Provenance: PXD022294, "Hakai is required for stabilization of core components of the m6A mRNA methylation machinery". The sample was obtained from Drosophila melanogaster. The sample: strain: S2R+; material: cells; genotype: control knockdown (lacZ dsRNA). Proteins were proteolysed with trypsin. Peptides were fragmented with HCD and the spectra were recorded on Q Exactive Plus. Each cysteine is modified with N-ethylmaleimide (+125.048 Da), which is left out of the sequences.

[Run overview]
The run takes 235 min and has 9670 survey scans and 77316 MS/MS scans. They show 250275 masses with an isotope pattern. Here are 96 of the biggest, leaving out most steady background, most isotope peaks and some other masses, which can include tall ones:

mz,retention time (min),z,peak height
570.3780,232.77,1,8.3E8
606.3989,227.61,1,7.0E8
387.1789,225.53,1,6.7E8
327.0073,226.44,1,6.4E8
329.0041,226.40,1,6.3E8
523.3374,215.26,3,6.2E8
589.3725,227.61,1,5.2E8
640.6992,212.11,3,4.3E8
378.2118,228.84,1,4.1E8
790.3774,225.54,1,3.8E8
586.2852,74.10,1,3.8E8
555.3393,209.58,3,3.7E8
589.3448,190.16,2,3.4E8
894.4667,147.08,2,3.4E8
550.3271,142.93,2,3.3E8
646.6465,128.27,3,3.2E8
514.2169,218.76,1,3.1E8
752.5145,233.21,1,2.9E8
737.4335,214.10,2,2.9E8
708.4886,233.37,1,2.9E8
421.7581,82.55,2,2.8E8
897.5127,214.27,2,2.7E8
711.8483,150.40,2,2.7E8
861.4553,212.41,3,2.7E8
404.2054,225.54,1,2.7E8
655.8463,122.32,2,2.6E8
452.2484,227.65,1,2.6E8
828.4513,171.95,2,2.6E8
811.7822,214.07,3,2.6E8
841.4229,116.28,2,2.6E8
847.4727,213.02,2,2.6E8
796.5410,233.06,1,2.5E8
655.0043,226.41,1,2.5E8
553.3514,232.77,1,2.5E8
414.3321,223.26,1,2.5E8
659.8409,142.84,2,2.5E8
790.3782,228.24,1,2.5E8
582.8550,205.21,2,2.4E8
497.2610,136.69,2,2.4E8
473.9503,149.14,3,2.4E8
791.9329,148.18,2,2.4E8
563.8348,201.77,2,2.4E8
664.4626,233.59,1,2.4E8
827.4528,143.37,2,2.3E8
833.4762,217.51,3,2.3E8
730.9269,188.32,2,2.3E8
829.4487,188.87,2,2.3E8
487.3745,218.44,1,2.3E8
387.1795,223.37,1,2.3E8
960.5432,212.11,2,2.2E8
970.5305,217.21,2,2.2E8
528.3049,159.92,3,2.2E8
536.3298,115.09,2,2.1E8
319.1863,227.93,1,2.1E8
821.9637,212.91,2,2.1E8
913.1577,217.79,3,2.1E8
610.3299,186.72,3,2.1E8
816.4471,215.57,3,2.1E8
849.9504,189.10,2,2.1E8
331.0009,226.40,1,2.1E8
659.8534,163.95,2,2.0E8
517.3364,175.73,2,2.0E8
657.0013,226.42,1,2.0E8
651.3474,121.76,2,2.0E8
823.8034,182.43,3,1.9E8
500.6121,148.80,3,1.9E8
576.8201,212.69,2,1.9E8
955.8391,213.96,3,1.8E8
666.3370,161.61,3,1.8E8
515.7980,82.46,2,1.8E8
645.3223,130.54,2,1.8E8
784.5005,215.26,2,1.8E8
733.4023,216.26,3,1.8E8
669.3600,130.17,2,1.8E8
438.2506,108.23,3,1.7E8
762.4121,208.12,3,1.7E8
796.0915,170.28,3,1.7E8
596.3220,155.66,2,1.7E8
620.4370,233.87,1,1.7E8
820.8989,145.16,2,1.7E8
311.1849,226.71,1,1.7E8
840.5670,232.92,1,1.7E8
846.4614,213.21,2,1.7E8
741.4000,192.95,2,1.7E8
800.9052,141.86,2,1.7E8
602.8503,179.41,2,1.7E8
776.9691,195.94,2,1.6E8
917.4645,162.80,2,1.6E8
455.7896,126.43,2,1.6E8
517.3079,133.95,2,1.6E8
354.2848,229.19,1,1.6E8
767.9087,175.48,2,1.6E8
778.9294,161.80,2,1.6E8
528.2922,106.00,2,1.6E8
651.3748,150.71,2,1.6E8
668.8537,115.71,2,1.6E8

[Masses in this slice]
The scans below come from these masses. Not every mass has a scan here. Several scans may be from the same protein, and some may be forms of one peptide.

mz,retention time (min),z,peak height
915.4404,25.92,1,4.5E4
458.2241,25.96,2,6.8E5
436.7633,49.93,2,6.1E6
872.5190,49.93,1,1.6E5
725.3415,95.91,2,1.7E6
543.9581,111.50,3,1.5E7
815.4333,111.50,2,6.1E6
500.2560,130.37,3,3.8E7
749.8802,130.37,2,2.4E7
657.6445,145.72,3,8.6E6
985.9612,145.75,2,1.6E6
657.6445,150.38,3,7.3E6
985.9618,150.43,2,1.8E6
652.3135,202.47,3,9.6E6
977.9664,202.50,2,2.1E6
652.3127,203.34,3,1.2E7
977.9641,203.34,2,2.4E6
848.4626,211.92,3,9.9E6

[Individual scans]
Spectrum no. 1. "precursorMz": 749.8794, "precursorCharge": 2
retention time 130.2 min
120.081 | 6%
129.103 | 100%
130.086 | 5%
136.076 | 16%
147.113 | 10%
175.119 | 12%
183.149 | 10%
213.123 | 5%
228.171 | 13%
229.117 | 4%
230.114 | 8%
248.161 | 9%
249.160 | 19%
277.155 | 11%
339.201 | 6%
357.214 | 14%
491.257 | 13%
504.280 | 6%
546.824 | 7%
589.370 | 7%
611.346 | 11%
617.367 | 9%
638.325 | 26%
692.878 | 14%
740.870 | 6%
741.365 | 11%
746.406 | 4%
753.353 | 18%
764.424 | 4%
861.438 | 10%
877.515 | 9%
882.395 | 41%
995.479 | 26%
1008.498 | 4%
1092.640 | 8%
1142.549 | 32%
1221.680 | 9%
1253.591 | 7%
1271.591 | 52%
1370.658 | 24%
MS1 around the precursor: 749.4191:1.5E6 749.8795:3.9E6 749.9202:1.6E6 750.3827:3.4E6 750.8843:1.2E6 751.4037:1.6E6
Peak identities: y1 = 175.119, y5 = 491.257, y6 = 638.325, y7 = 753.353, y8 = 882.395, y9 = 995.479, y10 = 1142.549, y11 = 1271.591, y12 = 1370.658, b2 = 228.171, b3 = 357.214, b4 = 504.280, b5 = 617.367, b6 = 746.406, b7 = 861.438, b8 = 1008.498, b3-H2O = 339.201, a5 = 589.370, precursor-H2O++ = 740.870, precursor-NH3++ = 741.365, internal VE = 229.117, immonium F = 120.081
Potential peptides: {"KVEFLEDFGSTAR": "near certain, 99%"}

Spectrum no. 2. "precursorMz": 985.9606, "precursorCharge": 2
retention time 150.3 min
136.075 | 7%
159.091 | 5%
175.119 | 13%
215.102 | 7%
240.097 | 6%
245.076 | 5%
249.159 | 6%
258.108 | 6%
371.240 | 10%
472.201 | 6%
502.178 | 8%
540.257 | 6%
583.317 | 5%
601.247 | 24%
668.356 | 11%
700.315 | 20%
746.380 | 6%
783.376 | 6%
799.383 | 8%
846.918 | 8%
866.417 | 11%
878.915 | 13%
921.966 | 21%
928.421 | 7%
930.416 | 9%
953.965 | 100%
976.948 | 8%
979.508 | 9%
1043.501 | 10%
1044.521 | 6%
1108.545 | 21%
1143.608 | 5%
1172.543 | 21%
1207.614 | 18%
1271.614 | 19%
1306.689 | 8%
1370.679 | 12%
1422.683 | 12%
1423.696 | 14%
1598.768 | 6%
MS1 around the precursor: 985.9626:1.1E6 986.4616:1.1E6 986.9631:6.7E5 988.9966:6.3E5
Peak identities: y1 = 175.119, y4 = 540.257, y5 = 668.356, y6 = 783.376, y7 = 930.416, y8 = 1043.501, y9 = 1172.543, y10 = 1271.614, y11 = 1370.679, y14++ = 878.915, b2 = 215.102, b4 = 472.201, b5 = 601.247, b6 = 700.315, b7 = 799.383, b8 = 928.421, y7-CH4SO = 866.417, y8-CH4SO = 979.508, y9-CH4SO = 1108.545, y10-CH4SO = 1207.614, y11-CH4SO = 1306.689, y14-CH4SO++ = 846.918, precursor-CH4SO++ = 953.965, precursor-H2O++ = 976.948, internal DEQE = 502.178
Potential peptides: {"VDEQEVVEIM[+15.9949]DKFM[+15.9949]AR": "near certain, 99%"}

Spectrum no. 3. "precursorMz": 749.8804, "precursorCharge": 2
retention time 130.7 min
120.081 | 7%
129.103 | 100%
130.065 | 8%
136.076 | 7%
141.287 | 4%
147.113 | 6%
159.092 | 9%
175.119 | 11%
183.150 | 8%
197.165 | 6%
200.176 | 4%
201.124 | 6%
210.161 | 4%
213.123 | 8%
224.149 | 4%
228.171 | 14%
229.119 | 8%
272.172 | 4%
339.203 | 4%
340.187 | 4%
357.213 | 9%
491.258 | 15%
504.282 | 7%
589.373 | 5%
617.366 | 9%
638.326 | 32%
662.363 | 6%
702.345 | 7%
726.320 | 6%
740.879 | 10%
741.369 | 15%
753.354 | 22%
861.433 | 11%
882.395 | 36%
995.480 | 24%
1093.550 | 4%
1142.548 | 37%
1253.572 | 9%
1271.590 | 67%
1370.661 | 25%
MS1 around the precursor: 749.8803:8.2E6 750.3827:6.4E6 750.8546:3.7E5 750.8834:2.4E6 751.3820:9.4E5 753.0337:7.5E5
Same precursor as scan 1 and at about the same time. Shared peaks include that scan's y5, y6, y7, y8, y9, y10, y11 and y12.
Peak identities: y1 = 175.119, y5 = 491.258, y6 = 638.326, y7 = 753.354, y8 = 882.395, y9 = 995.480, y10 = 1142.548, y11 = 1271.590, y12 = 1370.661, b2 = 228.171, b3 = 357.213, b4 = 504.282, b5 = 617.366, b7 = 861.433, y11-H2O = 1253.572, b2-H2O = 210.161, b3-H2O = 339.203, b3-NH3 = 340.187, a2 = 200.176, a5 = 589.373, precursor-H2O++ = 740.879, precursor-NH3++ = 741.369, internal VE-CO = 201.124, internal VE = 229.119, immonium F = 120.081
Potential peptides: {"KVEFLEDFGSTAR": "near certain, 99%"}

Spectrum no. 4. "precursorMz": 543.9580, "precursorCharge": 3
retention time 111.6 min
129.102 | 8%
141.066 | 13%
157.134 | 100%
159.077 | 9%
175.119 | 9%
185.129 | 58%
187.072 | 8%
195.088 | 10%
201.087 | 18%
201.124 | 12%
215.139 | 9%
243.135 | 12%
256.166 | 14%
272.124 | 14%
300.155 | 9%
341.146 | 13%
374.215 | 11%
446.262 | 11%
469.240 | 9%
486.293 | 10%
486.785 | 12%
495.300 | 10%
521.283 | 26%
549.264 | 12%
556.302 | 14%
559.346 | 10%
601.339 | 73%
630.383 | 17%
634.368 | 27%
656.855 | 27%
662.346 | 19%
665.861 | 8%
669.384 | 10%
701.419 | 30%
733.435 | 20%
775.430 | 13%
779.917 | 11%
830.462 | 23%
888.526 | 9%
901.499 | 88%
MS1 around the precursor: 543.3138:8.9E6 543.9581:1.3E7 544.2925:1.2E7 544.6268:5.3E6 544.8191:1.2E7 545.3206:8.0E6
Peak identities: y1 = 175.119, y3 = 374.215, y4 = 521.283, y5 = 634.368, y6 = 733.435, y8++ = 495.300, y10++ = 601.339, y11++ = 665.861, y13++ = 779.917, b2 = 187.072, b3 = 300.155, y8-NH3++ = 486.785, y11-H2O++ = 656.855, a2 = 159.077, internal PDQ = 341.146, internal PDQK = 469.240
Potential peptides: {"ADIEPDQKVLFAQR": "near certain, 99%"}
Probable second peptide in the scan: AIAEAALAEVK (2+), giving b2 = 185.129, b3 = 256.166, y4 = 446.262, y5 = 559.346, y6 = 630.383, y7 = 701.419, y8 = 830.462, y9 = 901.499

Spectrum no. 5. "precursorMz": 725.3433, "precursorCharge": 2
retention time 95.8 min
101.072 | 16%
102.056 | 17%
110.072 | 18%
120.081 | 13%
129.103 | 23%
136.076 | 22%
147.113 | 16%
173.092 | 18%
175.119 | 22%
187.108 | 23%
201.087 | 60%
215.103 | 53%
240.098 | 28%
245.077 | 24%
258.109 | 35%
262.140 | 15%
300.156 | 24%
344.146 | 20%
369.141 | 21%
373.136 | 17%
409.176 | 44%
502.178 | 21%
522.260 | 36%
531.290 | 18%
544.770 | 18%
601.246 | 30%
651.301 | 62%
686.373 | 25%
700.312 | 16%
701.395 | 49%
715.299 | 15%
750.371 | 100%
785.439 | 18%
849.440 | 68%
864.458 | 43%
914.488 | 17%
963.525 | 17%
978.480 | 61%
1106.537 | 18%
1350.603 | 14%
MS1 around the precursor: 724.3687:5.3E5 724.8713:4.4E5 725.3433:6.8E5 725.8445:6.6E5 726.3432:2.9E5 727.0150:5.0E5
Against scan 2, the neutral mass is about 521.23 Da lighter. Shared peaks include scan 2's b2, b5 and b6. Moved by the same mass: that scan's y6 to 262.140 (y2 here), y7 to 409.176 (y3 here), y8 to 522.260 (y4 here), y9 to 651.301 (y5 here), y10 to 750.371 (y6 here).
Peak identities: y1 = 147.113, y2 = 262.140, y3 = 409.176, y4 = 522.260, y5 = 651.301, y6 = 750.371, y7 = 849.440, y8 = 978.480, y9 = 1106.537, y11 = 1350.603, b2 = 215.103, b3 = 344.146, b5 = 601.246, b6 = 700.312, y1-H2O = 129.103, y6-CH4SO = 686.373, y7-CH4SO = 785.439, y8-CH4SO = 914.488, y9-H2O++ = 544.770, a2 = 187.108, internal EQ-H2O = 240.098, internal DE = 245.077, internal EQ = 258.109, internal DEQ = 373.136, internal DEQE = 502.178, immonium Q = 101.072, immonium E = 102.056
Potential peptides: {"VDEQEVVEIM[+15.9949]DK": "near certain, 99%"}

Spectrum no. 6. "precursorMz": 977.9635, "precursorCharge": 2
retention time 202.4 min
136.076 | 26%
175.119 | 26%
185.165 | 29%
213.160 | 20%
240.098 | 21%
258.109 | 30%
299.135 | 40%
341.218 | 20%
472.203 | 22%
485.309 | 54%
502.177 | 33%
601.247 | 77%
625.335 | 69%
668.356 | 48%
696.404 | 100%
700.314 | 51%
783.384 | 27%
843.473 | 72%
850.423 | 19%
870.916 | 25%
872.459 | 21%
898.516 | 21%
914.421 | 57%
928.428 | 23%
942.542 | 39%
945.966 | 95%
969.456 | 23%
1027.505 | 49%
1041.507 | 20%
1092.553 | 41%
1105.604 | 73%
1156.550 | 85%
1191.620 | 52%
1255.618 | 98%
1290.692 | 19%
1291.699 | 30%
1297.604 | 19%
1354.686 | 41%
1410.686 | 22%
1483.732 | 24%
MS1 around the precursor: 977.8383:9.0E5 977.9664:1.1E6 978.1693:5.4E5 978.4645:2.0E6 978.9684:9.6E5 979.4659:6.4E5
Against scan 2, the neutral mass is about 15.99 Da lighter. Shared peaks include scan 2's b4, b5, b6, b8, y1, y5 and y6. Moved by the same mass: scan 2's y7 to 914.421, y8 to 1027.505, y9 to 1156.550, y10 to 1255.618, y11 to 1354.686.
Peak identities: y1 = 175.119, y5 = 668.356, y6 = 783.384, y7 = 914.421, y8 = 1027.505, y9 = 1156.550, y10 = 1255.618, y11 = 1354.686, y12 = 1483.732, y14++ = 870.916, b4 = 472.203, b5 = 601.247, b6 = 700.314, b8 = 928.428, b9 = 1041.507, y7-CH4SO = 850.423, y9-CH4SO = 1092.553, y10-CH4SO = 1191.620, y11-CH4SO = 1290.692, precursor-CH4SO++ = 945.966, precursor-NH3++ = 969.456, internal EQ-H2O = 240.098, internal EQ = 258.109, internal DEQE = 502.177, y11-CH4SO 13C = 1291.699
Potential peptides: {"VDEQEVVEIMDKFM[+15.9949]AR": "near certain, 99%"}

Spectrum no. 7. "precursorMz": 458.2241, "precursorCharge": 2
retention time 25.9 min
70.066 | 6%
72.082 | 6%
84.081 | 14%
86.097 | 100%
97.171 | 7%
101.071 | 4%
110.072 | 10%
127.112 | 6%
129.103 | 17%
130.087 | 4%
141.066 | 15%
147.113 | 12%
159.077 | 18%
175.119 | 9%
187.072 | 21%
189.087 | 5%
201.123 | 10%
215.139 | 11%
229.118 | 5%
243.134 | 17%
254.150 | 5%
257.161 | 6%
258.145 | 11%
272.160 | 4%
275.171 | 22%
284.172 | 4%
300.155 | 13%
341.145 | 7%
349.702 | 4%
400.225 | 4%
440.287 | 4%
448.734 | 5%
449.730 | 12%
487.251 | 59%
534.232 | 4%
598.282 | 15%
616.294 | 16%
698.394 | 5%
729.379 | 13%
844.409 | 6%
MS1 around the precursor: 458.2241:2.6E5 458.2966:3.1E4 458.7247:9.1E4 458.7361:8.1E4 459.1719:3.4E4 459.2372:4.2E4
Peak identities: y1 = 147.113, y2 = 275.171, y4 = 487.251, y5 = 616.294, y6 = 729.379, y7 = 844.409, b2 = 187.072, b3 = 300.155, y1-H2O = 129.103, y1-NH3 = 130.087, y2-H2O = 257.161, y2-NH3 = 258.145, y5-H2O = 598.282, a2 = 159.077, a3 = 272.160, internal DI-CO = 201.123, internal IE-CO = 215.139, internal DI = 229.118, internal IE = 243.134, internal PDQ = 341.145, immonium P = 70.066, immonium K-NH3 = 84.081, immonium L/I = 86.097, immonium Q = 101.071
Potential peptides: {"ADIEPDQK": "near certain, 99%"}

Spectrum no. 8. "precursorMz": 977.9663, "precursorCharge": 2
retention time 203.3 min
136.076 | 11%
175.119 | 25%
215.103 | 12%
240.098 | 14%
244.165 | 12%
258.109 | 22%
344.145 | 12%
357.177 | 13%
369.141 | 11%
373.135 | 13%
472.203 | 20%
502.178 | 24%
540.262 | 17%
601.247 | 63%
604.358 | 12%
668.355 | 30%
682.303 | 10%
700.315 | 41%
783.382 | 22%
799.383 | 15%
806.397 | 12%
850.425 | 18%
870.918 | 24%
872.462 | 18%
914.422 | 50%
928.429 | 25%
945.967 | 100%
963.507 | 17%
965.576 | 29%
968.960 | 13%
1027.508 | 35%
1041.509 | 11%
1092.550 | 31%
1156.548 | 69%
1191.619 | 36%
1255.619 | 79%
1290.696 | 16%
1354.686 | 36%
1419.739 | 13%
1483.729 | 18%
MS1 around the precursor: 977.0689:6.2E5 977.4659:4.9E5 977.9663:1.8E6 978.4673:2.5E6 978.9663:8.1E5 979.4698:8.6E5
The same precursor as scan 6. Shared peaks include that scan's y6, y7, y8, y9, y10, y11, y12 and y14++.
Peak identities: y1 = 175.119, y4 = 540.262, y5 = 668.355, y6 = 783.382, y7 = 914.422, y8 = 1027.508, y9 = 1156.548, y10 = 1255.619, y11 = 1354.686, y12 = 1483.729, y13++ = 806.397, y14++ = 870.918, b2 = 215.103, b3 = 344.145, b4 = 472.203, b5 = 601.247, b6 = 700.315, b7 = 799.383, b8 = 928.429, b9 = 1041.509, y5-CH4SO = 604.358, y7-CH4SO = 850.425, y8-CH4SO = 963.507, y9-CH4SO = 1092.550, y10-CH4SO = 1191.619, y12-CH4SO = 1419.739, b6-H2O = 682.303, precursor-CH4SO++ = 945.967, precursor-H2O++ = 968.960, internal EQ-H2O = 240.098, internal EQ = 258.109, internal QEV = 357.177, internal DEQ = 373.135, internal DEQE = 502.178
Potential peptides: {"VDEQEVVEIMDKFM[+15.9949]AR": "near certain, 99%"}

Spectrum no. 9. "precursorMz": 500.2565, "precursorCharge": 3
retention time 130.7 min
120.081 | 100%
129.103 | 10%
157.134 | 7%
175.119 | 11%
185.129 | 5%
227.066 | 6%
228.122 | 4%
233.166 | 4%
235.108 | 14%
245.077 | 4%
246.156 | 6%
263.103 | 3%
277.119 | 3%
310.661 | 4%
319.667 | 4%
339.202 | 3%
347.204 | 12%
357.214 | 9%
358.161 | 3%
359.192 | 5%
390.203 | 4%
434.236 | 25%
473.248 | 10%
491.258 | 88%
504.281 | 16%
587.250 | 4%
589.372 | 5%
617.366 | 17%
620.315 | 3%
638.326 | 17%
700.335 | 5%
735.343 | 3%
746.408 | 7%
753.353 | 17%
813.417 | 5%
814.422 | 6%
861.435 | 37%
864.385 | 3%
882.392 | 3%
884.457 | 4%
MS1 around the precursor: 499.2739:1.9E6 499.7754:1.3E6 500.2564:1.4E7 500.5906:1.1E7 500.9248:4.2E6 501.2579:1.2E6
The same neutral mass as scan 3, in a different charge state and at about the same time. Shared peaks include that scan's b4, b5, b7, y1, y5, y6, y7 and y8.
Peak identities: y1 = 175.119, y2 = 246.156, y3 = 347.204, y4 = 434.236, y5 = 491.258, y6 = 638.326, y6++ = 319.667, y7 = 753.353, y8 = 882.392, b3 = 357.214, b4 = 504.281, b5 = 617.366, b6 = 746.408, b7 = 861.435, y5-H2O = 473.248, y6-H2O = 620.315, y6-H2O++ = 310.661, y7-H2O = 735.343, y8-H2O = 864.385, b3-H2O = 339.202, a5 = 589.372, internal ED-H2O = 227.066, internal DF-CO = 235.108, internal ED = 245.077, internal DF = 263.103, internal EF = 277.119, internal LED = 358.161, internal EFL = 390.203, immonium F = 120.081
Potential peptides: {"KVEFLEDFGSTAR": "near certain, 99%"}

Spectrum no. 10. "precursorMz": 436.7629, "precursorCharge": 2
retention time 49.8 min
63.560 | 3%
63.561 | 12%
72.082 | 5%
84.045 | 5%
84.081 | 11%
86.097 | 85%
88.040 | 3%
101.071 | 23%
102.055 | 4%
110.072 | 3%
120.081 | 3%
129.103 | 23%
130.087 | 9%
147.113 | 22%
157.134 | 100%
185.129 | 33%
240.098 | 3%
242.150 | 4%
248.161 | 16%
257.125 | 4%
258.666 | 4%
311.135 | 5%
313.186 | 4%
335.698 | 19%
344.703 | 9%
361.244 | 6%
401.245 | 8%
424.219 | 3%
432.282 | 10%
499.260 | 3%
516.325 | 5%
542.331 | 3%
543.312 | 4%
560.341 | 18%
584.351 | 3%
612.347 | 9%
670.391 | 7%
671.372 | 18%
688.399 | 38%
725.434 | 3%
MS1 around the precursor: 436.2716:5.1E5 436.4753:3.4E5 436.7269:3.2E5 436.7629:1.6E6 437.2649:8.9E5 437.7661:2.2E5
Peak identities: y1 = 147.113, y2 = 248.161, y3 = 361.244, y4 = 432.282, y5 = 560.341, y6 = 688.399, y6++ = 344.703, y7++ = 401.245, b2 = 185.129, b3 = 313.186, y1-H2O = 129.103, y1-NH3 = 130.087, y5-H2O = 542.331, y5-NH3 = 543.312, y6-H2O = 670.391, y6-NH3 = 671.372, y6-H2O++ = 335.698, b4-NH3 = 424.219, a2 = 157.134, internal LQ = 242.150, internal QQ = 257.125, immonium Q-NH3 = 84.045, immonium K-NH3 = 84.081, immonium L/I = 86.097, immonium Q = 101.071
Potential peptides: {"ALQQALTK": "near certain, 99%"}

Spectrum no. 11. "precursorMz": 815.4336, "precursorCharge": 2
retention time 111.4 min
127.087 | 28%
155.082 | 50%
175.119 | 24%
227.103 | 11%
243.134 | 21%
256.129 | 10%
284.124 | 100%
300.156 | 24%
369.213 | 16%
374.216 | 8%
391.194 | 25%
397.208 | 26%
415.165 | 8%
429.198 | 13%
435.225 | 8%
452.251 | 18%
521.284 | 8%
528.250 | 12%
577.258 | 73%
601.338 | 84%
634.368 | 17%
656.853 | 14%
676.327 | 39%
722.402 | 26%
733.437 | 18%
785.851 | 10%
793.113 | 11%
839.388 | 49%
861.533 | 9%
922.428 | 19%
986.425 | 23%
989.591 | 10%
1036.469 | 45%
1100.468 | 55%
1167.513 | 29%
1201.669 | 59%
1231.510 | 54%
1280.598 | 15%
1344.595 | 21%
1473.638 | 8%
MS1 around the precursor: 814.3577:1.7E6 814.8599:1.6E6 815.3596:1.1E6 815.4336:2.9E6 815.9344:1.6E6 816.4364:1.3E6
The same neutral mass as scan 4, at another charge and at about the same time. The peaks in common include that scan's b3, y1, y3, y4, y5, y6 and y10++.
Peak identities: y1 = 175.119, y3 = 374.216, y4 = 521.284, y5 = 634.368, y6 = 733.437, y7 = 861.533, y8 = 989.591, y10 = 1201.669, y10++ = 601.338, y12++ = 722.402, b3 = 300.156, b4 = 429.198, y11-H2O++ = 656.853
Potential peptides: {"ADIEPDQKVLFAQR": "near certain, 99%"}
Probable second peptide in the scan: GPELMNM[+15.9949]YVGESER (2+), giving b2 = 155.082, b3 = 284.124, y3 = 391.194, b4 = 397.208, b5 = 528.250, y5 = 577.258, y6 = 676.327, y7 = 839.388, y8 = 986.425, y9 = 1100.468, y10 = 1231.510, y11 = 1344.595, y12 = 1473.638

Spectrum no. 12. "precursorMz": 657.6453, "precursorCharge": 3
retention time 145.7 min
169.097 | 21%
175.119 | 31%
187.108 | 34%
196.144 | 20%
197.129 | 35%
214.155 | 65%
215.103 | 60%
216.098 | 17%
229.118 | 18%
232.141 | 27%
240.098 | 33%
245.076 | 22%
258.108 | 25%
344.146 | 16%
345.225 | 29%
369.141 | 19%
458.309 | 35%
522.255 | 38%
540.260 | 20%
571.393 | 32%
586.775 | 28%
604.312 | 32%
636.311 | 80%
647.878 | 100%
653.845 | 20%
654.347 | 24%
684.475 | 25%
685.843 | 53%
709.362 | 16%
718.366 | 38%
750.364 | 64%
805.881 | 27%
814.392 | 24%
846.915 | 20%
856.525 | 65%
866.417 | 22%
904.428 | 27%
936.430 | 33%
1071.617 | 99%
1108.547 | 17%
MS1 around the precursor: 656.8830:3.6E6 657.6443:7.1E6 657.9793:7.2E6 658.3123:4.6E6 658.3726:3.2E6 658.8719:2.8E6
The same neutral mass as scan 2, at another charge, but 5 min earlier. Shared peaks include scan 2's b2, y1 and y4.
Peak identities: y1 = 175.119, y4 = 540.260, y8++ = 522.255, y9++ = 586.775, y10++ = 636.311, y11++ = 685.843, y12++ = 750.364, y13++ = 814.392, y15++ = 936.430, b2 = 215.103, b3 = 344.146, y7-CH4SO = 866.417, y9-CH4SO = 1108.547, y10-CH4SO++ = 604.312, y11-CH4SO++ = 653.845, y12-CH4SO++ = 718.366, y13-NH3++ = 805.881, y15-CH4SO++ = 904.428, a2 = 187.108, y11-CH4SO++ 13C = 654.347
Potential peptides: {"VDEQEVVEIM[+15.9949]DKFM[+15.9949]AR": "near certain, 99%"}
Probable second peptide in the scan: QISQGDIILLGR (2+), giving y2 = 232.141, y3 = 345.225, y4 = 458.309, y5 = 571.393, y6 = 684.475, y8 = 856.525, y10 = 1071.617

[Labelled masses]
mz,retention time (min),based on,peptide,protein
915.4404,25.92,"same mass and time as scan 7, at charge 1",ADIEPDQK,Prp39
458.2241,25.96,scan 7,ADIEPDQK,Prp39
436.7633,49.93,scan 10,ALQQALTK,Prp39
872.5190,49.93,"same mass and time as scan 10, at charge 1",ALQQALTK,Prp39
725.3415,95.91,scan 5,VDEQEVVEIM[+15.9949]DK,Prp39
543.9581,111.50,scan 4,ADIEPDQKVLFAQR,Prp39
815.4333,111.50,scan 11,ADIEPDQKVLFAQR,Prp39
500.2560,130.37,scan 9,KVEFLEDFGSTAR,Prp39
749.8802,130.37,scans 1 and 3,KVEFLEDFGSTAR,Prp39
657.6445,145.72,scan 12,VDEQEVVEIM[+15.9949]DKFM[+15.9949]AR,Prp39
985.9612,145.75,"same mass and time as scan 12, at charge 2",VDEQEVVEIM[+15.9949]DKFM[+15.9949]AR,Prp39
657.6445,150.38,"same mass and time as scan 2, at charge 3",VDEQEVVEIM[+15.9949]DKFM[+15.9949]AR,Prp39
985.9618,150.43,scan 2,VDEQEVVEIM[+15.9949]DKFM[+15.9949]AR,Prp39
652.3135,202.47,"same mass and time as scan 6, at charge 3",VDEQEVVEIMDKFM[+15.9949]AR,Prp39
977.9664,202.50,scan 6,VDEQEVVEIMDKFM[+15.9949]AR,Prp39
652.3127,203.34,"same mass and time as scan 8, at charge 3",VDEQEVVEIMDKFM[+15.9949]AR,Prp39
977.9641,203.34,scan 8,VDEQEVVEIMDKFM[+15.9949]AR,Prp39
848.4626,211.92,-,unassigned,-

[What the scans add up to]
- Scans 1, 2, 3, 4, 5, 6, 7, 8, 9, 10, 11 and 12: 6 peptides of Pre-mRNA-processing factor 39 (Prp39, Q7KRW8). These scans cover residues 900-942 and 950-957 of its 1066 residues.